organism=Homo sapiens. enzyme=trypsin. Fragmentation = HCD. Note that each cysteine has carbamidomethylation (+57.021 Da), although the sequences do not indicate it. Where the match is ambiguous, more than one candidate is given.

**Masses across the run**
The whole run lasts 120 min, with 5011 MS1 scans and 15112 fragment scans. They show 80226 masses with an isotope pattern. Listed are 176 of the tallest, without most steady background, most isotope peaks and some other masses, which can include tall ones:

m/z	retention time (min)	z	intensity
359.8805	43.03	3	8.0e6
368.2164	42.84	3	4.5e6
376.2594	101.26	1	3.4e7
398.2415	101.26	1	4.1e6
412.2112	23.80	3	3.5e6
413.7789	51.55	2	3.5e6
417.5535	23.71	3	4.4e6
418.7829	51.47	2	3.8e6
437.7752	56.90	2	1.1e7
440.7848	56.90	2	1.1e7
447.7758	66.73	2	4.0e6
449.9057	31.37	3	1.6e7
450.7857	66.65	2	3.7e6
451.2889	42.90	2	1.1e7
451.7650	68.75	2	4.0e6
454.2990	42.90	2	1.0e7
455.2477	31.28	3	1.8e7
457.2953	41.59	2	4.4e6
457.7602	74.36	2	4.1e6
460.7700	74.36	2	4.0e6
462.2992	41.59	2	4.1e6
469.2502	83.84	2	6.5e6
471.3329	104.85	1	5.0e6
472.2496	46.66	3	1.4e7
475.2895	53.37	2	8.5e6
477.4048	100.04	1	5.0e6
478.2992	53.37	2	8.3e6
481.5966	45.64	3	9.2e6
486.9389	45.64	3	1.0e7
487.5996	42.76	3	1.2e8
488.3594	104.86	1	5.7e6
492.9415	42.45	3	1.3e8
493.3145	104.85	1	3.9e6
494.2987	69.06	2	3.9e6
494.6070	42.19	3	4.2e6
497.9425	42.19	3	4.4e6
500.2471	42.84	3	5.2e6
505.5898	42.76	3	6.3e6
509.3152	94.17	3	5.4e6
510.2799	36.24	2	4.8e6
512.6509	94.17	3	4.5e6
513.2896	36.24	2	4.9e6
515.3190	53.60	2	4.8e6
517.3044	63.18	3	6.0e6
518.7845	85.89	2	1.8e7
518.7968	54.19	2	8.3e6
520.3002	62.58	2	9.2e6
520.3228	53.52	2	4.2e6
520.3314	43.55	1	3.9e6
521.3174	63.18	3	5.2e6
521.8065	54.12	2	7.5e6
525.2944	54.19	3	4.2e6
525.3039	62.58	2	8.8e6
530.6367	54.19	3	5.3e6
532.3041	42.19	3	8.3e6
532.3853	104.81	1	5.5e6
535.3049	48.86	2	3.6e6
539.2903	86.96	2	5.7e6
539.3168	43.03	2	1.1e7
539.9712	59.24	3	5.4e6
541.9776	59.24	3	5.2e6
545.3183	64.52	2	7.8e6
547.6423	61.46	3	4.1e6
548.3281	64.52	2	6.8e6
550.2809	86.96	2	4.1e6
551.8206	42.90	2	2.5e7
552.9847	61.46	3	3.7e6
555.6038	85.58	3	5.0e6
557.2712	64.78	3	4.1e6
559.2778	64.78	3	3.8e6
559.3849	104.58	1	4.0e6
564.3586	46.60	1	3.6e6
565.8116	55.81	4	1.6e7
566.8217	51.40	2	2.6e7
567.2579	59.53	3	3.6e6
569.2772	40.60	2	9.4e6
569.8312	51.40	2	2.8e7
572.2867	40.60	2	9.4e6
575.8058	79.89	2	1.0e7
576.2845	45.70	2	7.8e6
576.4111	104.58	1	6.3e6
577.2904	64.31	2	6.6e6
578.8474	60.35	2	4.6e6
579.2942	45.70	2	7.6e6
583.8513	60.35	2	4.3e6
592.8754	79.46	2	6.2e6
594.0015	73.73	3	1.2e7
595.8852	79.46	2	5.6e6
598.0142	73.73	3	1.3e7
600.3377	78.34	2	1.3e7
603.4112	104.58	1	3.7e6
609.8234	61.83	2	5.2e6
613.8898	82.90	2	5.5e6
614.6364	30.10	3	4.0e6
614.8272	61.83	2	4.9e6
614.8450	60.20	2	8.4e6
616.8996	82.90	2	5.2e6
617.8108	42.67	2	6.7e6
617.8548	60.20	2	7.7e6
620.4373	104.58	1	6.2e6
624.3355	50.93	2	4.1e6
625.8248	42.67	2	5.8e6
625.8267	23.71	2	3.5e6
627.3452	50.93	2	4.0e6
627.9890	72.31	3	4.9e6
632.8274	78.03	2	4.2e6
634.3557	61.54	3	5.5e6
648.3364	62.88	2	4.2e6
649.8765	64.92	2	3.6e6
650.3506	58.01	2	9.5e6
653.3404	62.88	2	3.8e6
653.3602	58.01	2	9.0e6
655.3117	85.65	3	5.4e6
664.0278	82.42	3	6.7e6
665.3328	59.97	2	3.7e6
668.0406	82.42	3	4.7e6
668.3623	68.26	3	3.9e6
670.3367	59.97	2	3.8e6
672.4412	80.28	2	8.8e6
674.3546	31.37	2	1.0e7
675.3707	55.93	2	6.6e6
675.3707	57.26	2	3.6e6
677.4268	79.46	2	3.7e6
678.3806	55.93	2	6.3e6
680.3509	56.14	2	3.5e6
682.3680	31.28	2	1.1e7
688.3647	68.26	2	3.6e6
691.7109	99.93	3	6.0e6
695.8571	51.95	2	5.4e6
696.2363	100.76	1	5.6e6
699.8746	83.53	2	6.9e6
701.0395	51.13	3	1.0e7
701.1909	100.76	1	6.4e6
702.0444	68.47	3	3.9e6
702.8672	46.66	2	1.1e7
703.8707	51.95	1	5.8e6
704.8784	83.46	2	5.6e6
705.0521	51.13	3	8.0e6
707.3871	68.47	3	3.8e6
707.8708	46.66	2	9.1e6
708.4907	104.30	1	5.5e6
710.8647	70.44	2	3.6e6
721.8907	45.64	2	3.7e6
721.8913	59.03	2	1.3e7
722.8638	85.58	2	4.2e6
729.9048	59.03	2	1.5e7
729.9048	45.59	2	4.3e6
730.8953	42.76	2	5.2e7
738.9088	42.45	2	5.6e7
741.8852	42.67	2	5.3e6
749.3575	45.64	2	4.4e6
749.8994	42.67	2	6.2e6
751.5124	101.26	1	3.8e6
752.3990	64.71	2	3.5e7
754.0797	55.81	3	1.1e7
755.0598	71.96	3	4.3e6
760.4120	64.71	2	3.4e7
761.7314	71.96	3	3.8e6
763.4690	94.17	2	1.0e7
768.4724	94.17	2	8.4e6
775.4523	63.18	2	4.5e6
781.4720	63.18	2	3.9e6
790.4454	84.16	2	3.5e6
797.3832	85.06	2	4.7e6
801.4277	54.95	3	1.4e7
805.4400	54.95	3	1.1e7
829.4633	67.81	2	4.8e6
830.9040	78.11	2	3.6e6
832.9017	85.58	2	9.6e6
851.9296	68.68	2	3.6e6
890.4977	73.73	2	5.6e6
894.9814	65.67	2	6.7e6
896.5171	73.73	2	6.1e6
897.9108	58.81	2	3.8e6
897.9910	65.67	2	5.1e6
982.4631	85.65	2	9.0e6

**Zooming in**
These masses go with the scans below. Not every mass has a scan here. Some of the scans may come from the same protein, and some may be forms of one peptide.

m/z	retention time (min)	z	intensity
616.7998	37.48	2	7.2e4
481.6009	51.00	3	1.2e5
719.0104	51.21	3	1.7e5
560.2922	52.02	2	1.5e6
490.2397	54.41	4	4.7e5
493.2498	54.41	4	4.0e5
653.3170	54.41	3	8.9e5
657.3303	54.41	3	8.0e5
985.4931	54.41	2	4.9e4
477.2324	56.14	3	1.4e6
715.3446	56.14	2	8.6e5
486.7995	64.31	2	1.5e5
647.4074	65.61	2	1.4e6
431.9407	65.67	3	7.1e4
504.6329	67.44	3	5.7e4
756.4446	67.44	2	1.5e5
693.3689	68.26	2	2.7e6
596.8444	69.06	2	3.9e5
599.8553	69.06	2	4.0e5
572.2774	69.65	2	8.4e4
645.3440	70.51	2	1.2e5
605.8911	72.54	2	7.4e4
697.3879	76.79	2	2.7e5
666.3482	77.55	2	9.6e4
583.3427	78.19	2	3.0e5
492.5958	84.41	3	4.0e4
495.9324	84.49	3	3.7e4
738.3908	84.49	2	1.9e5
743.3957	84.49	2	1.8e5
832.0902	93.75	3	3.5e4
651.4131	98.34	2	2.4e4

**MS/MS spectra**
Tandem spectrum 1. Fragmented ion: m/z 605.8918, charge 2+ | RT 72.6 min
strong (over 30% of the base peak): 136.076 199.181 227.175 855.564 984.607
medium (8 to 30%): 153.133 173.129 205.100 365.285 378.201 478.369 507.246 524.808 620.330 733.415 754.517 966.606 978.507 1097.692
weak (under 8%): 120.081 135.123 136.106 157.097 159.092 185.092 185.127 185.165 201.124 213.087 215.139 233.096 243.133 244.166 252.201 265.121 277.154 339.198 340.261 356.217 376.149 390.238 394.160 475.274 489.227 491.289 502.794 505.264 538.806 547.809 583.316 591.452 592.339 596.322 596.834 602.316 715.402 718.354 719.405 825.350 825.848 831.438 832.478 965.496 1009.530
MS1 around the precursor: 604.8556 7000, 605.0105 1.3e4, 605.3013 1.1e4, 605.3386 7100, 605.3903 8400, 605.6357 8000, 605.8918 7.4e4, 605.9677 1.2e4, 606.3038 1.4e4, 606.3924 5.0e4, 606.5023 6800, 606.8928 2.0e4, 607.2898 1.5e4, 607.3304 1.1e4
Labelled peaks:
- y1 +K(+6), 153.133
- y2 +V, 252.201
- y3 +L, 365.285
- y4 +I, 478.369
- y5 +L, 591.452
- y6 +Y, 754.517
- y7 +T, 855.564
- y8 +E, 984.607
- y9 +L, 1097.692
- b2 +LL, 227.175
- b3 +E, 356.217
- b5 +TY, 620.330
- b6 +L, 733.415
- y1-H2O, 135.123
- y1-NH3, 136.106
- b5-H2O, 602.316
- b6-H2O, 715.402
- a2, 199.181
- a5, 592.339
- int(LE-CO), 215.139
- int(LE), 243.133
- int(TY), 265.121
- int(YL), 277.154
- int(LIL), 340.261
- int(ETY-H2O), 376.149
- int(TYL), 378.201
- int(YLI), 390.238
- int(ETY), 394.160
- int(TYLI), 491.289
- int(LETY), 507.246
- immonium Y, 136.076
Sequence: LLETYLILVK(+6) - 0.99
Source protein: Small subunit processome component 20 homolog (UTP20, O75691)

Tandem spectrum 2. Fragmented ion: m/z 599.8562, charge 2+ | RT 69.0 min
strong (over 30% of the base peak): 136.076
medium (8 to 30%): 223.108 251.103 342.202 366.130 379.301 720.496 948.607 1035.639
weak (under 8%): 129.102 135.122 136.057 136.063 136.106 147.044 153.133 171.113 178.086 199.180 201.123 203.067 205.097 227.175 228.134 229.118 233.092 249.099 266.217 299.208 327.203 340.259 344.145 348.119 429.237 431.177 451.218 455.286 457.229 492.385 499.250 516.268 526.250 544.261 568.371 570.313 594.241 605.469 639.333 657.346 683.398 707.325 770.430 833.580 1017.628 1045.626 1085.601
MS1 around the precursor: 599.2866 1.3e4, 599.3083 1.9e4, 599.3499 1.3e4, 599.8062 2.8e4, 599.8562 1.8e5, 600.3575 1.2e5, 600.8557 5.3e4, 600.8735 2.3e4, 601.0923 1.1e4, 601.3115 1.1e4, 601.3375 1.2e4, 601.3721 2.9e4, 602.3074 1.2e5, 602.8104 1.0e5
Labelled peaks:
- y1 +K(+6), 153.133
- y2 +L, 266.217
- y3 +L, 379.301
- y4 +I, 492.385
- y5 +I, 605.469
- y6 +D, 720.496
- y7 +I, 833.580
- y8 +D, 948.607
- y9 +S, 1035.639
- b2 +YS, 251.103
- b3 +D, 366.130
- b5 +ID, 594.241
- b6 +I, 707.325
- y1-H2O, 135.122
- y1-NH3, 136.106
- y9-H2O, 1017.628
- b2-H2O, 233.092
- b3-H2O, 348.119
- a2, 223.108
- int(II-CO), 199.180
- int(DI-CO), 201.123
- int(SD), 203.067
- int(II), 227.175
- int(DI), 229.118
- int(IIL), 340.259
- int(IDI), 342.202
- int(DID), 344.145
- int(SDID), 431.177
- int(IDII), 455.286
- int(DIDI), 457.229
- immonium Y, 136.076
Sequence: YSDIDIILLK(+6) - 0.99
Source protein: Transportin-1 (TNPO1, Q92973)

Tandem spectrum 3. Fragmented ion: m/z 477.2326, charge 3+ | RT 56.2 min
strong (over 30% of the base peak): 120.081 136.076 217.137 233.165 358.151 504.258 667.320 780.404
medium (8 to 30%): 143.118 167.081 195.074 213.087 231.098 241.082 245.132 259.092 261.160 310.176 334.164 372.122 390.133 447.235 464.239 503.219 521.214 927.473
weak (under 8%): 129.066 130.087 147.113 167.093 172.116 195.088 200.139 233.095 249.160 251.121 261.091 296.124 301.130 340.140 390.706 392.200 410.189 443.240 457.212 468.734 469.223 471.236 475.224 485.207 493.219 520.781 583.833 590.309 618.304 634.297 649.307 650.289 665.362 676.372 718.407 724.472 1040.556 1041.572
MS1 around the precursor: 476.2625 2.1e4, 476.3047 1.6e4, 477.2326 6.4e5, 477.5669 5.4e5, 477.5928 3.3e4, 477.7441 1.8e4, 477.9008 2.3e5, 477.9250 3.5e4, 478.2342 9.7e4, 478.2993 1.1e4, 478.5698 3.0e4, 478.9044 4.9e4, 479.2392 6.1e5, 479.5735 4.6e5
Labelled peaks:
- y1 +K, 147.113
- y2 +Y, 310.176
- y3 +H, 447.235
- y4 +G, 504.258
- y5 +Y, 667.320
- y5 2+, 334.164
- y6 +I, 780.404
- y6 2+, 390.706
- y7 +F, 927.473
- y7 2+, 464.239
- y8 +L, 1040.556
- y8 2+, 520.781
- b2 +EE, 259.092
- b3 +M, 390.133
- b4 +L, 503.219
- b5 +F, 650.289
- y1-NH3, 130.087
- b2-H2O, 241.082
- b3-H2O, 372.122
- b4-H2O, 485.207
- a2, 231.098
- a4, 475.224
- int(GH-CO), 167.093
- int(GH), 195.088
- int(ML-CO), 217.137
- int(EM-CO), 233.095
- int(LF-CO), 233.165
- int(ML), 245.132
- int(EM), 261.091
- int(LF), 261.160
- int(HY), 301.130
- int(YGH), 358.151
- int(MLF), 392.200
- int(IYGH), 471.236
- int(YGHY), 521.214
- immonium F, 120.081
- immonium Y, 136.076
- y8 13C, 1041.572
Sequence: EEMLFIYGHYK - 0.99
Source protein: Acyl-CoA-binding protein (DBI, P07108)

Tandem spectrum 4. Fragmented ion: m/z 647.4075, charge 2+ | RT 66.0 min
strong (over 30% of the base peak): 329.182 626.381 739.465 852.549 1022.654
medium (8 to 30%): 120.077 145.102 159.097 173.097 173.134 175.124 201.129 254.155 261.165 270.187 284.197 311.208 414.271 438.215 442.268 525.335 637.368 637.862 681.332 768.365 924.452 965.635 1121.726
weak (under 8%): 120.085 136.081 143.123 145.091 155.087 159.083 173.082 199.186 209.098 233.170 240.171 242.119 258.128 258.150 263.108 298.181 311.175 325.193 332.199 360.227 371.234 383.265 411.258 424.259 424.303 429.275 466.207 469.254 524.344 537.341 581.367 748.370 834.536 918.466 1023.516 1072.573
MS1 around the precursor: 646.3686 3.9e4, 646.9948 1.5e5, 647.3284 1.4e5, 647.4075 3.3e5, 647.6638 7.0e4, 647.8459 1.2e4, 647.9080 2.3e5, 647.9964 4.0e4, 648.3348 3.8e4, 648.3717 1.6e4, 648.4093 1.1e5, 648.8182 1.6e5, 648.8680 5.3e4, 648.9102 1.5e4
Labelled peaks:
- y3 +ASK(+6), 311.208
- y5 +TI, 525.335
- y6 +T, 626.381
- y7 +I, 739.465
- y8 +L, 852.549
- y9 +I, 965.635
- y10 +G, 1022.654
- y11 +V, 1121.726
- b4, 329.182
- b5 +I, 442.268
- y8-H2O, 834.536
- b3-H2O, 254.155
- b4-H2O, 311.175
- b5-H2O, 424.259
- b6-H2O, 537.341
- a5, 414.271
- int(TVG), 258.150
- int(VGI), 270.187
- int(GIL), 284.197
- int(TVGI), 371.234
- int(VGIL), 383.265
- int(LITT), 429.275
Sequence: ATVGILITTIASK(+6) - 0.99
Source protein: Transportin-1 (TNPO1, Q92973)

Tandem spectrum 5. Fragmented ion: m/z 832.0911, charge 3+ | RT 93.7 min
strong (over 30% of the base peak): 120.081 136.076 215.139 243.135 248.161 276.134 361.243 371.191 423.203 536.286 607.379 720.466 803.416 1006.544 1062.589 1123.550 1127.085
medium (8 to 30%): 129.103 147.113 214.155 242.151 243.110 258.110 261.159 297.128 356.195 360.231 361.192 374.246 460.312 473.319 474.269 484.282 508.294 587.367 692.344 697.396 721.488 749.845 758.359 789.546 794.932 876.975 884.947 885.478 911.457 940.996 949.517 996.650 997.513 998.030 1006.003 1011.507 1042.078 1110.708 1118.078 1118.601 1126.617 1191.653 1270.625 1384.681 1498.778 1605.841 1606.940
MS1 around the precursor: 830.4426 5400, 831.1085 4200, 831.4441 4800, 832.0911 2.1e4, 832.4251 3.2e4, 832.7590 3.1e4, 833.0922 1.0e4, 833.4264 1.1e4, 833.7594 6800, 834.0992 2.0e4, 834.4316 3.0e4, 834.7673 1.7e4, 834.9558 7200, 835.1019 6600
Labelled peaks:
- y1 +K, 147.113
- y2 +T, 248.161
- y3 +L, 361.243
- y4 +V, 460.312
- y5 +F, 607.379
- y6 +I, 720.466
- y13, 1605.841
- y13 2+, 803.416
- y14 2+ +Y, 884.947
- y16 2+ +NQ, 1006.003
- b2 +LE, 243.135
- b3 +Q, 371.191
- b4 +L, 484.282
- y1-H2O, 129.103
- y18-NH3 2+, 1118.078
- a2, 215.139
- int(QL-CO), 214.155
- int(QL), 242.151
- int(NQ), 243.110
- int(EQ), 258.110
- int(IF), 261.159
- int(QLN), 356.195
- int(IFV), 360.231
- int(LIF), 374.246
- int(LIFV), 473.319
- immonium F, 120.081
- immonium Y, 136.076
Sequence: LEQLNQYPDFNNYLIFVLTK and a sodium ion in place of a proton (+21.982 Da), position not fixed by the fragments - 0.90
Source protein: Transportin-1 (TNPO1, Q92973)

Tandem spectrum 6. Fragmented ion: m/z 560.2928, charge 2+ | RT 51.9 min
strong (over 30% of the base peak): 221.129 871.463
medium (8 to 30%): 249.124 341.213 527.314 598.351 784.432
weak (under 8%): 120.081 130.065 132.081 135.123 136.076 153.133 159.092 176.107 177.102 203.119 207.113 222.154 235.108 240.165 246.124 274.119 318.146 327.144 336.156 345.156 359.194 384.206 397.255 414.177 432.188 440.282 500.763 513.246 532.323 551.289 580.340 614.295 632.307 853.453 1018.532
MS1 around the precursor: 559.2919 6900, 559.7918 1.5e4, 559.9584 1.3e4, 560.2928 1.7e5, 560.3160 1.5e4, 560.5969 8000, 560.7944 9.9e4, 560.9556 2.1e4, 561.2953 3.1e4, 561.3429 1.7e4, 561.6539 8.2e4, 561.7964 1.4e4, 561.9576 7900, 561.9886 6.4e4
Labelled peaks:
- y1 +K(+6), 153.133
- y2 +S, 240.165
- y3 +T, 341.213
- y4 +V, 440.282
- y5 +S, 527.314
- y6 +A, 598.351
- y7 +W, 784.432
- y8 +S, 871.463
- y9 +F, 1018.532
- b2 +TF, 249.124
- b3 +S, 336.156
- y1-H2O, 135.123
- y2-H2O, 222.154
- y6-H2O, 580.340
- y7-NH3 2+, 384.206
- y8-H2O, 853.453
- y9-H2O 2+, 500.763
- b3-H2O, 318.146
- a2, 221.129
- prec-H2O 2+, 551.289
- int(FS-CO), 207.113
- int(FS), 235.108
- int(SW-CO), 246.124
- int(SW), 274.119
- int(SWA-H2O), 327.144
- int(SWA), 345.156
- int(ASVT), 359.194
- int(SWAS), 432.188
- immonium F, 120.081
- immonium W, 159.092
Sequence: TFSWASVTSK(+6) - 0.99
Source protein: Ras GTPase-activating protein-binding protein 1 (G3BP1, Q13283)

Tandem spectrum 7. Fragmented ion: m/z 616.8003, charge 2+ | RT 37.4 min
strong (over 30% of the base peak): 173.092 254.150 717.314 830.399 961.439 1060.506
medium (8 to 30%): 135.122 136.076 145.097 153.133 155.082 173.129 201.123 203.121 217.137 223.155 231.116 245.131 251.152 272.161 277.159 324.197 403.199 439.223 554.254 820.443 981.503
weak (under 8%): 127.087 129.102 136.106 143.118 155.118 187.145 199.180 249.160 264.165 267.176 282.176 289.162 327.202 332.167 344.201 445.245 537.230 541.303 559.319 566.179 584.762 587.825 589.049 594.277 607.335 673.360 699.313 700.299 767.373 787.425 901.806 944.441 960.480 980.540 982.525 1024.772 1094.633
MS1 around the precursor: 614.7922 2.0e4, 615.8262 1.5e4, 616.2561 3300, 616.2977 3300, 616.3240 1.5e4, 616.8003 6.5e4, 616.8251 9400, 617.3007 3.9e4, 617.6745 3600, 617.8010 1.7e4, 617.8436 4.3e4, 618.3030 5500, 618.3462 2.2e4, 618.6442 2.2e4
Labelled peaks:
- y1 +K(+6), 153.133
- y2 +N, 267.176
- y3 +G, 324.197
- y4 +D, 439.223
- y5 +D, 554.254
- y6 +Y, 717.314
- y7 +L, 830.399
- y8 +M, 961.439
- y9 +V, 1060.506
- b2 +AT, 173.092
- b3 +V, 272.161
- b4 +M, 403.199
- y1-H2O, 135.122
- y1-NH3, 136.106
- y5-NH3, 537.230
- b2-H2O, 155.082
- b3-H2O, 254.150
- a2, 145.097
- int(TV-CO), 173.129
- int(TV), 201.123
- int(VM-CO), 203.121
- int(ML-CO), 217.137
- int(VM), 231.116
- int(ML), 245.131
- int(LY-CO), 249.160
- int(LY), 277.159
- int(TVM), 332.167
- int(VML), 344.201
- int(TVML), 445.245
- immonium Y, 136.076
Sequence: ATVMLYDDGNK(+6) - 0.99
Source protein: Vasodilator-stimulated phosphoprotein (VASP, P50552)

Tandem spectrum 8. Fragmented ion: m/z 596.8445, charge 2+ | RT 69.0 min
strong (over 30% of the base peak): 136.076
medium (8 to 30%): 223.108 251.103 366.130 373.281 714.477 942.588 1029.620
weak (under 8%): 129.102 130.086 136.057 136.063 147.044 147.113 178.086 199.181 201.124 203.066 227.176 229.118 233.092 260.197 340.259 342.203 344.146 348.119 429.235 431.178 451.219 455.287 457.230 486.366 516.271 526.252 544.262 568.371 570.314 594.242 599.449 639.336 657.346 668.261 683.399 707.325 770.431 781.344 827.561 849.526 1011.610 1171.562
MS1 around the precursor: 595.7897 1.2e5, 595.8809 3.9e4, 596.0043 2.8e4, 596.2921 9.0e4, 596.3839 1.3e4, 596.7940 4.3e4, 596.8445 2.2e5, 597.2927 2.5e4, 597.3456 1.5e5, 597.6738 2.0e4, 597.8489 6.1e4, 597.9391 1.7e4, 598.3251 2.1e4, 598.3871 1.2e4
Compared with scan 2, the neutral mass is about 6.02 Da lighter. Recurring here: that scan's b2, b3, b5 and b6. Moved by the same mass: scan 2's y1 to 147.113, y2 to 260.197, y3 to 373.281, y4 to 486.366, y5 to 599.449.
Labelled peaks:
- y1 +K, 147.113
- y2 +L, 260.197
- y3 +L, 373.281
- y4 +I, 486.366
- y5 +I, 599.449
- y6 +D, 714.477
- y7 +I, 827.561
- y8 +D, 942.588
- y9 +S, 1029.620
- b2 +YS, 251.103
- b3 +D, 366.130
- b5 +ID, 594.242
- b6 +I, 707.325
- y1-H2O, 129.102
- y1-NH3, 130.086
- y9-H2O, 1011.610
- b2-H2O, 233.092
- b3-H2O, 348.119
- a2, 223.108
- int(II-CO), 199.181
- int(DI-CO), 201.124
- int(SD), 203.066
- int(II), 227.176
- int(DI), 229.118
- int(IIL), 340.259
- int(IDI), 342.203
- int(DID), 344.146
- int(SDID), 431.178
- int(IDII), 455.287
- int(DIDI), 457.230
- immonium Y, 136.076
Sequence: YSDIDIILLK - 0.99
Source protein: Transportin-1 (TNPO1, Q92973)

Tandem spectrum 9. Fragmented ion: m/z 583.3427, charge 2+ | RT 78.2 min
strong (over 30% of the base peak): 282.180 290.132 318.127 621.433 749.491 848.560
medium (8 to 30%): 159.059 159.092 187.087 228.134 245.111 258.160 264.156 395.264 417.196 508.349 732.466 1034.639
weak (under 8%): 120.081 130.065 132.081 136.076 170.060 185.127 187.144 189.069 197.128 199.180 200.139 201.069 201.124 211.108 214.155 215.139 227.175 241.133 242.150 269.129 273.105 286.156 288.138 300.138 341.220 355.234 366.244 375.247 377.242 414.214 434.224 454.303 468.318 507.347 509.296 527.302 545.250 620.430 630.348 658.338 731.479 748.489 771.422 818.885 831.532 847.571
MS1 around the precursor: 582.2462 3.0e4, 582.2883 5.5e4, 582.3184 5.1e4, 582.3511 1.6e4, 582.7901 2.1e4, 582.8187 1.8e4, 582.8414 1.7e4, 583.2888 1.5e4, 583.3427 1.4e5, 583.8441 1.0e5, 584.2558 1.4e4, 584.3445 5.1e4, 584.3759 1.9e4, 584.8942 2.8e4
Labelled peaks:
- y1 +R(+10), 185.127
- y2 +P, 282.180
- y3 +I, 395.264
- y4 +L, 508.349
- y5 +L, 621.433
- y6 +Q, 749.491
- y6 2+, 375.247
- y7 +V, 848.560
- y8 +W, 1034.639
- b2 +MW, 318.127
- b3 +V, 417.196
- b4 +Q, 545.250
- b5 +L, 658.338
- b6 +L, 771.422
- y6-NH3, 732.466
- y7-NH3, 831.532
- a2, 290.132
- a5, 630.348
- int(LL-CO), 199.180
- int(VQ-CO), 200.139
- int(QL-CO), 214.155
- int(LL), 227.175
- int(VQ), 228.134
- int(QL), 242.150
- int(WV-CO), 258.160
- int(WV), 286.156
- int(VQL), 341.220
- int(QLL), 355.234
- int(WVQ), 414.214
- int(VQLL), 454.303
- int(QLLI), 468.318
- int(WVQL), 527.302
- immonium W, 159.092
Sequence: MWVQLLIPR(+10) - 0.99
Source protein: Proteasome activator complex subunit 3 (PSME3, P61289)

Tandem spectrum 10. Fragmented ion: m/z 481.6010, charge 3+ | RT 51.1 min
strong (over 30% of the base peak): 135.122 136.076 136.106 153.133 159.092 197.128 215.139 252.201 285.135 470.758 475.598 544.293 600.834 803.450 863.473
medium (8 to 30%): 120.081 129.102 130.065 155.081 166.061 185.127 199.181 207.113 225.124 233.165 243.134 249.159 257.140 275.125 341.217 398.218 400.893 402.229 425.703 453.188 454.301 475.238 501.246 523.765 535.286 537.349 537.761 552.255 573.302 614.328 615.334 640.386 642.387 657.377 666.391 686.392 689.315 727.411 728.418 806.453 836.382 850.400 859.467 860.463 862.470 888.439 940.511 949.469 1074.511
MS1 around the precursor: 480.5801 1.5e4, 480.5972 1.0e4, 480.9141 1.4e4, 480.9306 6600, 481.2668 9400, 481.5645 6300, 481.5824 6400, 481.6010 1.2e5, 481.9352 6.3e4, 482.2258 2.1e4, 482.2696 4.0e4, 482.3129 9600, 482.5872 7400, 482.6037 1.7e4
Labelled peaks:
- y1 +K(+6), 153.133
- y2 +V, 252.201
- y4 +WV, 537.349
- y5 +E, 666.391
- y6 +H, 803.450
- y6 2+, 402.229
- y7 +H, 940.511
- y7 2+, 470.758
- y8 2+ +F, 544.293
- y9 2+ +L, 600.834
- y9 3+, 400.893
- y10 2+ +L, 657.377
- b2 +EL, 243.134
- y1-H2O, 135.122
- y1-NH3, 136.106
- y8-H2O 2+, 535.286
- b2-H2O, 225.124
- b7-H2O, 888.439
- b8-H2O, 1074.511
- b8-H2O 2+, 537.761
- a2, 215.139
- prec-H2O 3+, 475.598
- int(FH-CO), 257.140
- int(HH), 275.125
- int(FH), 285.135
- int(LFH), 398.218
- int(HEW), 453.188
- int(HEWV), 552.255
- immonium F, 120.081
- immonium W, 159.092
Sequence: ELLFHHEWVVK(+6) - 0.99
Source protein: Transportin-1 (TNPO1, Q92973)

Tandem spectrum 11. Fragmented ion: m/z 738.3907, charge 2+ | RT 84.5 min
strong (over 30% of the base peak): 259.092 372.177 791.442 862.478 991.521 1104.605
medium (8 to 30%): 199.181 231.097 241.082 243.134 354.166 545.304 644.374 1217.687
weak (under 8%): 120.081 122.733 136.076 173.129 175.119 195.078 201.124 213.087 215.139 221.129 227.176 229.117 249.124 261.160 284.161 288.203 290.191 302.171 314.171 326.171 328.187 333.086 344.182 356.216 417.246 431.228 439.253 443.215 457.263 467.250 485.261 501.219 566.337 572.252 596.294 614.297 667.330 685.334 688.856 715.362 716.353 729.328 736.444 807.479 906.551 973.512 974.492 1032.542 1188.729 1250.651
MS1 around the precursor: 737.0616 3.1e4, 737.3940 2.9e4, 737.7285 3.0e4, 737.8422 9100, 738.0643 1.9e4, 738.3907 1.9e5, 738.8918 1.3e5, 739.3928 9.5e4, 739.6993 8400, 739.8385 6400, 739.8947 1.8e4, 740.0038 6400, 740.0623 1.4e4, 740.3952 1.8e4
Labelled peaks:
- y1 +R, 175.119
- y2 +L, 288.203
- y3 +E, 417.246
- y4 +Q, 545.304
- y5 +V, 644.374
- y6 +F, 791.442
- y7 +A, 862.478
- y8 +E, 991.521
- y9 +I, 1104.605
- y10 +I, 1217.687
- b2 +EE, 259.092
- b3 +I, 372.177
- b4 +I, 485.261
- b6 +EA, 685.334
- y8-H2O, 973.512
- y8-NH3, 974.492
- b2-H2O, 241.082
- b3-H2O, 354.166
- b4-H2O, 467.250
- b5-H2O, 596.294
- b6-H2O, 667.330
- a2, 231.097
- a3, 344.182
- a4, 457.263
- int(II-CO), 199.181
- int(EI-CO), 215.139
- int(II), 227.176
- int(EI), 243.134
- int(IEA), 314.171
- int(EII), 356.216
- immonium F, 120.081
Sequence: EEIIEAFVQELR - 0.99
Source protein: Vasodilator-stimulated phosphoprotein (VASP, P50552)

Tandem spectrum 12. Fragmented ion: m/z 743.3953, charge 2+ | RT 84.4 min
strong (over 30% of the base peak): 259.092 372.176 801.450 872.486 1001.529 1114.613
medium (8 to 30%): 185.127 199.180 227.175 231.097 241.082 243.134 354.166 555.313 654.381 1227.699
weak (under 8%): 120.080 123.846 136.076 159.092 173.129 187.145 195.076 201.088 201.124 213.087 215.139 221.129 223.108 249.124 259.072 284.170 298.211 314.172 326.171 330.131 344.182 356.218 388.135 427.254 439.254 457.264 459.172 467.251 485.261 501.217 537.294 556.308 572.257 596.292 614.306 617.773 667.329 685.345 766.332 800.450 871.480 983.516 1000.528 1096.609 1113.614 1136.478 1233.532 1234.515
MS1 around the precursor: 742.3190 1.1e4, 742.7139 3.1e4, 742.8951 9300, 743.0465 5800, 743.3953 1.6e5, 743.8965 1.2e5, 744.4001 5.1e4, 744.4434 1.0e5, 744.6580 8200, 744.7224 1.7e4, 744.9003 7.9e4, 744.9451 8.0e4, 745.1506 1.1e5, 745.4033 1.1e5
Relative to scan 11, this peptide measures about 10.01 Da heavier. Recurring here: scan 11's b2, b3, b4 and b6. Moved by the same mass: scan 11's y1 to 185.127, y2 to 298.211, y3 to 427.254, y4 to 555.313, y5 to 654.381.
Labelled peaks:
- y1 +R(+10), 185.127
- y2 +L, 298.211
- y3 +E, 427.254
- y4 +Q, 555.313
- y5 +V, 654.381
- y6 +F, 801.450
- y7 +A, 872.486
- y8 +E, 1001.529
- y9 +I, 1114.613
- y10 +I, 1227.699
- b2 +EE, 259.092
- b3 +I, 372.176
- b4 +I, 485.261
- b5 +E, 614.306
- b6 +A, 685.345
- y4-H2O, 537.294
- y8-H2O, 983.516
- y9-H2O, 1096.609
- b2-H2O, 241.082
- b3-H2O, 354.166
- b4-H2O, 467.251
- b5-H2O, 596.292
- b6-H2O, 667.329
- a2, 231.097
- a3, 344.182
- a4, 457.264
- int(II-CO), 199.180
- int(EA), 201.088
- int(EI-CO), 215.139
- int(II), 227.175
- int(EI), 243.134
- int(IEA), 314.172
- int(EII), 356.218
- immonium F, 120.080
- y4 13C, 556.308
Sequence: EEIIEAFVQELR(+10) - 0.99
Source protein: Vasodilator-stimulated phosphoprotein (VASP, P50552)

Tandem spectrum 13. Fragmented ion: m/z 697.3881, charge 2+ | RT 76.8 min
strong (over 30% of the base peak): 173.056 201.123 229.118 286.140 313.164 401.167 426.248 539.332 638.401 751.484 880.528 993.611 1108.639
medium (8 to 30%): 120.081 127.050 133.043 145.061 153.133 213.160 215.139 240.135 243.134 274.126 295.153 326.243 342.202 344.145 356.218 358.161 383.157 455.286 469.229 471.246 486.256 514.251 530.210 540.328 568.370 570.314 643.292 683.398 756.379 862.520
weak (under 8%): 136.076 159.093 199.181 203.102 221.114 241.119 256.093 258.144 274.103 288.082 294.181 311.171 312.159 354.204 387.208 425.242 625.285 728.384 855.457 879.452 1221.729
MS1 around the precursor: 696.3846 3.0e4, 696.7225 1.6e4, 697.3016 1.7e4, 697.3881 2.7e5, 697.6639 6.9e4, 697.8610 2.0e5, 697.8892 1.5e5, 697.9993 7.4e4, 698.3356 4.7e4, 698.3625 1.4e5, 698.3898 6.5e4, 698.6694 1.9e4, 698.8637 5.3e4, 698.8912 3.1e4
Labelled peaks:
- y1 +K(+6), 153.133
- y2 +C, 313.164
- y3 +L, 426.248
- y4 +L, 539.332
- y5 +V, 638.401
- y6 +L, 751.484
- y7 +E, 880.528
- y8 +L, 993.611
- y9 +D, 1108.639
- y10 +L, 1221.729
- b2 +GD, 173.056
- b3 +L, 286.140
- b4 +D, 401.167
- b5 +L, 514.251
- b6 +E, 643.292
- b7 +L, 756.379
- y2-H2O, 295.153
- y7-H2O, 862.520
- b4-H2O, 383.157
- b6-H2O, 625.285
- a2, 145.061
- a3, 258.144
- a5, 486.256
- a7, 728.384
- int(DL-CO), 201.123
- int(LV), 213.160
- int(LE-CO), 215.139
- int(DL), 229.118
- int(LE), 243.134
- int(LC), 274.126
- int(LVL), 326.243
- int(LDL), 342.202
- int(DLD), 344.145
- int(LEL), 356.218
- int(DLE), 358.161
- int(LLC), 387.208
- int(LELV), 455.286
- int(LDLE), 471.246
- immonium C(cam), 133.043
- y4 13C, 540.328
Sequence: GDLDLELVLLCK(+6) - 0.99
Source protein: Interleukin enhancer-binding factor 3 (ILF3, Q12906)

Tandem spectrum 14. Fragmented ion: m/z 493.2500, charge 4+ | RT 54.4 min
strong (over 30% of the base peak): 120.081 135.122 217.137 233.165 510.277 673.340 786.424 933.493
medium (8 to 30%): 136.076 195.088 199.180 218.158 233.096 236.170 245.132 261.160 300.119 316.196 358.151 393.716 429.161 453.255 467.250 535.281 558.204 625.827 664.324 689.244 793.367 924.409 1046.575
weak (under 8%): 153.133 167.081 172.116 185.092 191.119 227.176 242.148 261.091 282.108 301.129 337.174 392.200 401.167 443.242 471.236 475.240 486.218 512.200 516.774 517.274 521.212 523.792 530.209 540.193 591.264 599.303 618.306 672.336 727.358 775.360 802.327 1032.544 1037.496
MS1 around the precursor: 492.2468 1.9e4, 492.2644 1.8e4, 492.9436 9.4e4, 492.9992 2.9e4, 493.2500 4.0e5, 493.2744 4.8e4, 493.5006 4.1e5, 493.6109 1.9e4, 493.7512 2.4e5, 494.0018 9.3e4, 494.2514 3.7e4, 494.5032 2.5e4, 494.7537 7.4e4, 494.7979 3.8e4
Labelled peaks:
- y1 +K(+6), 153.133
- y2 +Y, 316.196
- y3 +H, 453.255
- y4 +G, 510.277
- y5 +Y, 673.340
- y5 2+, 337.174
- y6 +I, 786.424
- y6 2+, 393.716
- y7 +F, 933.493
- y7 2+, 467.250
- y8 +L, 1046.575
- y8 2+, 523.792
- b2 +TK(+6), 236.170
- b5 +PSD, 535.281
- b6 +E, 664.324
- b7 +E, 793.367
- b8 +M, 924.409
- b9 +L, 1037.496
- y1-H2O, 135.122
- b2-H2O, 218.158
- b5-H2O, 517.274
- b7-H2O, 775.360
- int(PS-H2O), 167.081
- int(PS), 185.092
- int(GH), 195.088
- int(ML-CO), 217.137
- int(EM-CO), 233.096
- int(LF-CO), 233.165
- int(ML), 245.132
- int(EM), 261.091
- int(LF), 261.160
- int(PSD-H2O), 282.108
- int(PSD), 300.119
- int(HY), 301.129
- int(YGH), 358.151
- int(MLF), 392.200
- int(PSDE), 429.161
- int(IYGH), 471.236
- int(YGHY), 521.212
- int(PSDEE), 558.204
- int(PSDEEM), 689.244
- immonium F, 120.081
- immonium Y, 136.076
Sequence: TK(+6)PSDEEMLFIYGHYK(+6) - 0.99
Source protein: Acyl-CoA-binding protein (DBI, P07108)

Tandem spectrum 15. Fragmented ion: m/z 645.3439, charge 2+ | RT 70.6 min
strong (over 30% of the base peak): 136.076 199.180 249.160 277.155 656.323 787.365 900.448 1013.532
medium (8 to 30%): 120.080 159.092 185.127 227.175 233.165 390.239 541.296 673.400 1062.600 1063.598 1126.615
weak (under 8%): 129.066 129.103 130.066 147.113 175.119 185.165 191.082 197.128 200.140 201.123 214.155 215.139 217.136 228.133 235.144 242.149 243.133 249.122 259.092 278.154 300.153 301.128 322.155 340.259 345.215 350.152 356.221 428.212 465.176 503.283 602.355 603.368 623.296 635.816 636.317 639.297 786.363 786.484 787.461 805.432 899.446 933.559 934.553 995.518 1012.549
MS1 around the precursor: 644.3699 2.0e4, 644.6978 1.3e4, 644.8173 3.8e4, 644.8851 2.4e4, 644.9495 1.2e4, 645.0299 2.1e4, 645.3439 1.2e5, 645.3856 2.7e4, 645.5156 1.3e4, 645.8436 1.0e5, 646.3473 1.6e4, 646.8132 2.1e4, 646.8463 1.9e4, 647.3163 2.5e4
Labelled peaks:
- y1 +R(+10), 185.127
- y2 +D, 300.153
- y3 +Q, 428.212
- y4 +L, 541.296
- y5 +D, 656.323
- y6 +M, 787.365
- y7 +L, 900.448
- y8 +L, 1013.532
- y9 +L, 1126.615
- b2 +YL, 277.155
- b3 +L, 390.239
- y5-NH3, 639.297
- y8-H2O, 995.518
- a2, 249.160
- int(LL-CO), 199.180
- int(LQ-CO), 214.155
- int(LL), 227.175
- int(LQ), 242.149
- int(LLL), 340.259
- immonium Y, 136.076
- b2 13C, 278.154
Sequence: YLLLMDLQDR(+10) - 0.99
Source protein: NADP-dependent malic enzyme (ME1, P48163)

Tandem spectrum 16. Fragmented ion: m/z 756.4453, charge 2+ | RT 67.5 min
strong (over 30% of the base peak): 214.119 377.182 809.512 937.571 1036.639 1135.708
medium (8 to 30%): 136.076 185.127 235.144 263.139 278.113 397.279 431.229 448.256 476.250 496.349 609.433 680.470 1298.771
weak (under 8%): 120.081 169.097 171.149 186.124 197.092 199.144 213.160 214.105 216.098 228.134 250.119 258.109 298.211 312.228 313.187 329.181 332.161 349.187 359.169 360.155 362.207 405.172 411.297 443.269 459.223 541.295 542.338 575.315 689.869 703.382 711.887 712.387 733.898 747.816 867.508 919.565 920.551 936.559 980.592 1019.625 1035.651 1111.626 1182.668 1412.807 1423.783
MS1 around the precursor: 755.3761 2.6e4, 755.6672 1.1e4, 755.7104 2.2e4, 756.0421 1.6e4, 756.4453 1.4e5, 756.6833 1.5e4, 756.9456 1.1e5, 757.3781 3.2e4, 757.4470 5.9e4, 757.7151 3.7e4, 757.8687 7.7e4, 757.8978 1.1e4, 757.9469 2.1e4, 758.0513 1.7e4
Labelled peaks:
- y1 +R(+10), 185.127
- y2 +I, 298.211
- y3 +V, 397.279
- y4 +V, 496.349
- y5 +I, 609.433
- y6 +A, 680.470
- y7 +E, 809.512
- y8 +Q, 937.571
- y9 +V, 1036.639
- y10 +V, 1135.708
- y11 +Y, 1298.771
- y12 +N, 1412.807
- b2 +VN, 214.119
- b3 +Y, 377.182
- b4 +V, 476.250
- b5 +V, 575.315
- b6 +Q, 703.382
- y8-H2O, 919.565
- y8-NH3, 920.551
- b2-NH3, 197.092
- b3-H2O, 359.169
- b3-NH3, 360.155
- b4-NH3, 459.223
- a2, 186.124
- a3, 349.187
- a4, 448.256
- int(VV-CO), 171.149
- int(VV), 199.144
- int(IV), 213.160
- int(VQ), 228.134
- int(YV-CO), 235.144
- int(NY-CO), 250.119
- int(QE), 258.109
- int(YV), 263.139
- int(NY), 278.113
- int(IVV), 312.228
- int(YVV), 362.207
- immonium Y, 136.076
Sequence: VNYVVQEAIVVIR(+10) - 0.99
Source protein: AP-2 complex subunit beta (AP2B1, P63010)

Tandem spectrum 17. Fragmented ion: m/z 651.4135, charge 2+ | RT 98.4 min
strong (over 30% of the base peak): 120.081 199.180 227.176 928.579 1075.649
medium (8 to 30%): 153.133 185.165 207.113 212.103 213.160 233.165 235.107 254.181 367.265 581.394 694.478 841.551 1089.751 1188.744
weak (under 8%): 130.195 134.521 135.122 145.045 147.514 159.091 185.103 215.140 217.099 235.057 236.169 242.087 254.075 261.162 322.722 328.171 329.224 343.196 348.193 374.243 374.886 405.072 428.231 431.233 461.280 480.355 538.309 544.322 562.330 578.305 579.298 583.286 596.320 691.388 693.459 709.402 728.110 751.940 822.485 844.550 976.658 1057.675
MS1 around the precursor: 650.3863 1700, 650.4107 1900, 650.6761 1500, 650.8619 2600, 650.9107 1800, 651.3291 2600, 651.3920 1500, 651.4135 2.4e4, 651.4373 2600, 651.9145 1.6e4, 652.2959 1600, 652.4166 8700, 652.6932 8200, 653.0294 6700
Labelled peaks:
- y1 +K(+6), 153.133
- y2 +T, 254.181
- y3 +I, 367.265
- y4 +L, 480.355
- y5 +T, 581.394
- y6 +L, 694.478
- y7 +F, 841.551
- y8 +S, 928.579
- y9 +F, 1075.649
- y10 +L, 1188.744
- b2 +LL, 227.176
- b3 +F, 374.243
- b4 +S, 461.280
- b7 +FLT, 822.485
- y1-H2O, 135.122
- y2-H2O, 236.169
- a2, 199.180
- int(FS-CO), 207.113
- int(LT), 215.140
- int(FS-H2O), 217.099
- int(LF-CO), 233.165
- int(FS), 235.107
- int(LF), 261.162
- int(LFS), 348.193
- immonium F, 120.081
Sequence: LLFSFLTLITK(+6) - 0.99
Source protein: Small subunit processome component 20 homolog (UTP20, O75691)

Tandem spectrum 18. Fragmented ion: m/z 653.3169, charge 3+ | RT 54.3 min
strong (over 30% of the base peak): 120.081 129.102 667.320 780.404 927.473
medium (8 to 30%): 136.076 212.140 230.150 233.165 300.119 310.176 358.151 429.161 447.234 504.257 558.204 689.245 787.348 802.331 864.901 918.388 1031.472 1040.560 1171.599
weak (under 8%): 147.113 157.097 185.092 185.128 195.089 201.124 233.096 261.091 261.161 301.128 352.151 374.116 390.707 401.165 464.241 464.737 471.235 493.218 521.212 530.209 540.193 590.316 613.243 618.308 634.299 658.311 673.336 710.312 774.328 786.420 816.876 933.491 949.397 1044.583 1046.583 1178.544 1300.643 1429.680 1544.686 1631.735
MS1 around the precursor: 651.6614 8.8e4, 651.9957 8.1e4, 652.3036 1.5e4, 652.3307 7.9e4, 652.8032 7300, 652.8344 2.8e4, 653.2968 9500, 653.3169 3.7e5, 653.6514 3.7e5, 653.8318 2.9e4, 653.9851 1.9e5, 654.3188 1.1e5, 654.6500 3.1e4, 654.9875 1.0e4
Against scan 3, this peptide measures about 528.25 Da heavier. The peaks in common include scan 3's y3, y4, y5, y6, y6 2+, y7, y7 2+ and y8. Shifted by that mass: that scan's b2 to 787.348 (b7 here), b3 to 918.388 (b8 here), b4 to 1031.472 (b9 here), b5 to 1178.544 (b10 here).
Labelled peaks:
- y1 +K, 147.113
- y2 +Y, 310.176
- y3 +H, 447.234
- y4 +G, 504.257
- y5 +Y, 667.320
- y6 +I, 780.404
- y6 2+, 390.707
- y7 +F, 927.473
- y7 2+, 464.241
- y8 +L, 1040.560
- y9 +M, 1171.599
- y10 +E, 1300.643
- y11 +E, 1429.680
- y13 +SD, 1631.735
- y14 2+ +P, 864.901
- b2 +TK, 230.150
- b6, 658.311
- b7 +E, 787.348
- b8 +M, 918.388
- b9 +L, 1031.472
- b10 +F, 1178.544
- y1-H2O, 129.102
- b2-H2O, 212.140
- int(PS-CO), 157.097
- int(PS), 185.092
- int(GH), 195.089
- int(EM-CO), 233.096
- int(LF-CO), 233.165
- int(EM), 261.091
- int(LF), 261.161
- int(PSD), 300.119
- int(HY), 301.128
- int(YGH), 358.151
- int(DEE), 374.116
- int(PSDE), 429.161
- int(IYGH), 471.235
- int(YGHY), 521.212
- int(PSDEE), 558.204
- int(PSDEEM), 689.245
- immonium F, 120.081
- immonium Y, 136.076
- y7 2+ 13C, 464.737
Sequence: TKPSDEEMLFIYGHYK - 0.99
Source protein: Acyl-CoA-binding protein (DBI, P07108)

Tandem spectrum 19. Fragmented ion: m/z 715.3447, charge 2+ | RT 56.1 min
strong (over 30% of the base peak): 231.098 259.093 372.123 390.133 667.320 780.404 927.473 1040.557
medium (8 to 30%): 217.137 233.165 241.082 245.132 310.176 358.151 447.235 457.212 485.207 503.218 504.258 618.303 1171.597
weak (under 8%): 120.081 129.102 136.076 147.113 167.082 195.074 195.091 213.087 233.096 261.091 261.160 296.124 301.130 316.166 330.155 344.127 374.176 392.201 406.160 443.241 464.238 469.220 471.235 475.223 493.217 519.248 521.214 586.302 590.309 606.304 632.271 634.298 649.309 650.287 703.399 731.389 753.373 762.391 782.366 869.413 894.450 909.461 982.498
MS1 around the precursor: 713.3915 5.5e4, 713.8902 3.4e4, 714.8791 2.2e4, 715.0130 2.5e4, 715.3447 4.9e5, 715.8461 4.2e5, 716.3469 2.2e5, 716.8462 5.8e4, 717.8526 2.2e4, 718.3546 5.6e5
The same neutral mass as scan 3, at another charge and at about the same time. The peaks in common include scan 3's y2, y3, y4, y5, y6, y7, y7 2+ and y8.
Labelled peaks:
- y1 +K, 147.113
- y2 +Y, 310.176
- y3 +H, 447.235
- y4 +G, 504.258
- y5 +Y, 667.320
- y6 +I, 780.404
- y7 +F, 927.473
- y7 2+, 464.238
- y8 +L, 1040.557
- y9 +M, 1171.597
- y9 2+, 586.302
- b2 +EE, 259.093
- b3 +M, 390.133
- b4 +L, 503.218
- b5 +F, 650.287
- y1-H2O, 129.102
- b2-H2O, 241.082
- b3-H2O, 372.123
- b4-H2O, 485.207
- b5-H2O, 632.271
- a2, 231.098
- a4, 475.223
- int(GH), 195.091
- int(ML-CO), 217.137
- int(EM-CO), 233.096
- int(LF-CO), 233.165
- int(ML), 245.132
- int(EM), 261.091
- int(LF), 261.160
- int(HY), 301.130
- int(YGH), 358.151
- int(EML), 374.176
- int(MLF), 392.201
- int(IYGH), 471.235
- int(YGHY), 521.214
- immonium F, 120.081
- immonium Y, 136.076
Sequence: EEMLFIYGHYK - 0.99
Source protein: Acyl-CoA-binding protein (DBI, P07108)

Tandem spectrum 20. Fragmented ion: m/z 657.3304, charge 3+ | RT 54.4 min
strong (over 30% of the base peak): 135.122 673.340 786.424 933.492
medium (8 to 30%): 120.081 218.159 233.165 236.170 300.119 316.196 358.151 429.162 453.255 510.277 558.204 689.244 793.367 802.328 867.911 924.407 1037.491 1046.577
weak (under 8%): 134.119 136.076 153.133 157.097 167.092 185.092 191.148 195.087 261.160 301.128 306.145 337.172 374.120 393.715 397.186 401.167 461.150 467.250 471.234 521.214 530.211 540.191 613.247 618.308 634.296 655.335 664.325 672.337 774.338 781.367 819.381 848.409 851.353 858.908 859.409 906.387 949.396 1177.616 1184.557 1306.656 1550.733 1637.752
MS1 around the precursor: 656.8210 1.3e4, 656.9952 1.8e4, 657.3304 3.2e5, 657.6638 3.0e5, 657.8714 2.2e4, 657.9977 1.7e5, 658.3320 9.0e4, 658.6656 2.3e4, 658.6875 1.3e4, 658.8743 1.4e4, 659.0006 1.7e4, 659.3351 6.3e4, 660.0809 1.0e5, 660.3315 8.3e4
Same neutral mass as scan 14, in a different charge state and at about the same time. Shared peaks include that scan's y4, y5, y5 2+, y6, y6 2+, y7, y7 2+ and y8.
Labelled peaks:
- y1 +K(+6), 153.133
- y2 +Y, 316.196
- y3 +H, 453.255
- y4 +G, 510.277
- y5 +Y, 673.340
- y5 2+, 337.172
- y6 +I, 786.424
- y6 2+, 393.715
- y7 +F, 933.492
- y7 2+, 467.250
- y8 +L, 1046.577
- y9 +M, 1177.616
- y10 +E, 1306.656
- y12 +DE, 1550.733
- y13 +S, 1637.752
- y13 2+, 819.381
- y14 2+ +P, 867.911
- b2 +TK(+6), 236.170
- b6, 664.325
- b7 +E, 793.367
- b7 2+, 397.186
- b8 +M, 924.407
- b9 +L, 1037.491
- b10 +F, 1184.557
- y1-H2O, 135.122
- y14-H2O 2+, 858.908
- b2-H2O, 218.159
- int(PS-CO), 157.097
- int(GH-CO), 167.092
- int(PS), 185.092
- int(GH), 195.087
- int(LF-CO), 233.165
- int(LF), 261.160
- int(PSD), 300.119
- int(HY), 301.128
- int(YGH), 358.151
- int(DEE), 374.120
- int(PSDE), 429.162
- int(SDEE), 461.150
- int(IYGH), 471.234
- int(YGHY), 521.214
- int(PSDEE), 558.204
- int(PSDEEM), 689.244
- immonium F, 120.081
- immonium Y, 136.076
- y14-H2O 2+ 13C, 859.409
Sequence: TK(+6)PSDEEMLFIYGHYK(+6) - 0.99
Source protein: Acyl-CoA-binding protein (DBI, P07108)

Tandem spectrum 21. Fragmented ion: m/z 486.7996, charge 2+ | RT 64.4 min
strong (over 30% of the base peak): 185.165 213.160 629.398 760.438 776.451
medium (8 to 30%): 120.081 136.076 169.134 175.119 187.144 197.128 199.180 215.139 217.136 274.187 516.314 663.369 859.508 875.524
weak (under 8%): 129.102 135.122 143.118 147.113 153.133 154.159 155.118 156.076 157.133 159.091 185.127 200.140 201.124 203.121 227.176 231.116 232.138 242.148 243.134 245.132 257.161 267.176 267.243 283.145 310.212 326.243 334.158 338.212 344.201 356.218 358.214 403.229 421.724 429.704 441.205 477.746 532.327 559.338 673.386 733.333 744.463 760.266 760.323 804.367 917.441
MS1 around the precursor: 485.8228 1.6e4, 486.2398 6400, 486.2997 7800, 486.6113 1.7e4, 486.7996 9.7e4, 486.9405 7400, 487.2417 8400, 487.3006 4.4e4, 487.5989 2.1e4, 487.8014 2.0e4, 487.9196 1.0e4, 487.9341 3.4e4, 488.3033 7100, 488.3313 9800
Labelled peaks:
- y1 +R, 175.119
- y2 +V, 274.187
- y3 +E, 403.229
- y4 +L, 516.314
- y5 +L, 629.398
- y6 +M, 760.438
- y7 +V, 859.508
- b2 +LV, 213.160
- b3 +M, 344.201
- y2-NH3, 257.161
- a2, 185.165
- int(LL-CO), 199.180
- int(VM-CO), 203.121
- int(LE-CO), 215.139
- int(ML-CO), 217.136
- int(LL), 227.176
- int(VM), 231.116
- int(LE), 243.134
- int(ML), 245.132
- int(LLE-H2O), 338.212
- int(LLE), 356.218
- int(MLL), 358.214
Sequence: LVMLLEVR - 0.99
Source protein: Transportin-1 (TNPO1, Q92973) (or a close relative)

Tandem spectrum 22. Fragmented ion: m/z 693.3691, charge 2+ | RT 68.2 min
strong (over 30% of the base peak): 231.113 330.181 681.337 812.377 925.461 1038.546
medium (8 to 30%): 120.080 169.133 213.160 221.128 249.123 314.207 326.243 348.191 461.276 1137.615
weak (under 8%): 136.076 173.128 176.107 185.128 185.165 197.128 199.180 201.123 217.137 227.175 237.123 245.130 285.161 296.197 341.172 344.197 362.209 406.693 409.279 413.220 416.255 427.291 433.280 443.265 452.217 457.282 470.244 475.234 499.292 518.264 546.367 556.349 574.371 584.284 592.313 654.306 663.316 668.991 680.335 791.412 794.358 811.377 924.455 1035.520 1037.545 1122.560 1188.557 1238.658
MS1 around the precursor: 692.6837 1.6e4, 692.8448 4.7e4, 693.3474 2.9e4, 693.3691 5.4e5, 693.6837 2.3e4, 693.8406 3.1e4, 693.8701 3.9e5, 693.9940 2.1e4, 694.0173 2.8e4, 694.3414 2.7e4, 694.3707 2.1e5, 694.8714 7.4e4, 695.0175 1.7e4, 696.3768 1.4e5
Labelled peaks:
- y1 +R(+10), 185.128
- y3 +PM, 413.220
- y4 +G, 470.244
- y5 +N, 584.284
- y6 +P, 681.337
- y6 2+, 341.172
- y7 +M, 812.377
- y7 2+, 406.693
- y8 +L, 925.461
- y9 +L, 1038.546
- y10 +V, 1137.615
- y11 +T, 1238.658
- b2 +FT, 249.123
- b3 +V, 348.191
- b4 +L, 461.276
- b2-H2O, 231.113
- b3-H2O, 330.181
- b4-H2O, 443.265
- b5-H2O, 556.349
- a2, 221.128
- a4, 433.280
- int(TV-CO), 173.128
- int(VL-CO), 185.165
- int(LL-CO), 199.180
- int(TV), 201.123
- int(VL), 213.160
- int(LM-CO), 217.137
- int(LL), 227.175
- int(LM), 245.130
- int(TVL-H2O), 296.197
- int(TVL), 314.207
- int(VLL), 326.243
- int(TVLL), 427.291
- int(VLLM), 457.282
- immonium F, 120.080
Sequence: FTVLLMPNGPMR(+10) - 0.99
Source protein: Proliferation-associated protein 2G4 (PA2G4, Q9UQ80)

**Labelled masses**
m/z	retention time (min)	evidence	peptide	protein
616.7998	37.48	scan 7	ATVMLYDDGNK(+6)	VASP
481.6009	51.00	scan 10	ELLFHHEWVVK(+6)	TNPO1
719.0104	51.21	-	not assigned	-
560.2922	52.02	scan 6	TFSWASVTSK(+6)	G3BP1
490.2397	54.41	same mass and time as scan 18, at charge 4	TKPSDEEMLFIYGHYK	DBI
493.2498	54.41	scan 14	TK(+6)PSDEEMLFIYGHYK(+6)	DBI
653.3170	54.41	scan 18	TKPSDEEMLFIYGHYK	DBI
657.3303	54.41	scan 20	TK(+6)PSDEEMLFIYGHYK(+6)	DBI
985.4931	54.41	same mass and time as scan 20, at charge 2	TK(+6)PSDEEMLFIYGHYK(+6)	DBI
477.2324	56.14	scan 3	EEMLFIYGHYK	DBI
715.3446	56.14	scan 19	EEMLFIYGHYK	DBI
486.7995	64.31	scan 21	LVMLLEVR	TNPO1 (or a close relative)
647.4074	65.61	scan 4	ATVGILITTIASK(+6)	TNPO1
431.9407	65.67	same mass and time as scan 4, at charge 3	ATVGILITTIASK(+6)	TNPO1
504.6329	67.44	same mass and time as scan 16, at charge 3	VNYVVQEAIVVIR(+10)	AP2B1
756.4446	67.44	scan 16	VNYVVQEAIVVIR(+10)	AP2B1
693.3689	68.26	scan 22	FTVLLMPNGPMR(+10)	PA2G4
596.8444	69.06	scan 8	YSDIDIILLK	TNPO1
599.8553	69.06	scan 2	YSDIDIILLK(+6)	TNPO1
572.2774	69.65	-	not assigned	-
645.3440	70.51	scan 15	YLLLMDLQDR(+10)	ME1
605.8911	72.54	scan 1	LLETYLILVK(+6)	UTP20
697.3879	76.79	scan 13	GDLDLELVLLCK(+6)	ILF3
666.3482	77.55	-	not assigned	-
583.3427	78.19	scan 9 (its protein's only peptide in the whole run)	MWVQLLIPR(+10)	PSME3 (rests on one peptide)
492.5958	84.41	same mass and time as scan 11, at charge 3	EEIIEAFVQELR	VASP
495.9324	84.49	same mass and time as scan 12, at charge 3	EEIIEAFVQELR(+10)	VASP
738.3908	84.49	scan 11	EEIIEAFVQELR	VASP
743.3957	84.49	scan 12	EEIIEAFVQELR(+10)	VASP
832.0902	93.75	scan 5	LEQLNQYPDFNNYLIFVLTK + a sodium ion in place of a proton (+21.982 Da) (site open)	TNPO1
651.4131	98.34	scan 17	LLFSFLTLITK(+6)	UTP20

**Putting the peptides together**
- Scans 1 and 17: 2 peptides of Small subunit processome component 20 homolog (UTP20, O75691). These scans cover residues 322-331 and 2434-2444 of its 2785 residues.
- Scans 2, 4, 5, 8, 10 and 21: 5 peptides of Transportin-1 (TNPO1, Q92973). These scans cover residues 45-64, 116-128, 247-254, 318-327 and 412-422 of its 898 residues. 1 of the peptides could also come from a close relative.
- Scans 3, 14, 18, 19 and 20: 2 peptides of Acyl-CoA-binding protein (DBI, P07108). These scans cover residues 18-33 of its 87 residues.
- Scans 7, 11 and 12: 2 peptides of Vasodilator-stimulated phosphoprotein (VASP, P50552). These scans cover residues 11-21 and 364-375 of its 380 residues.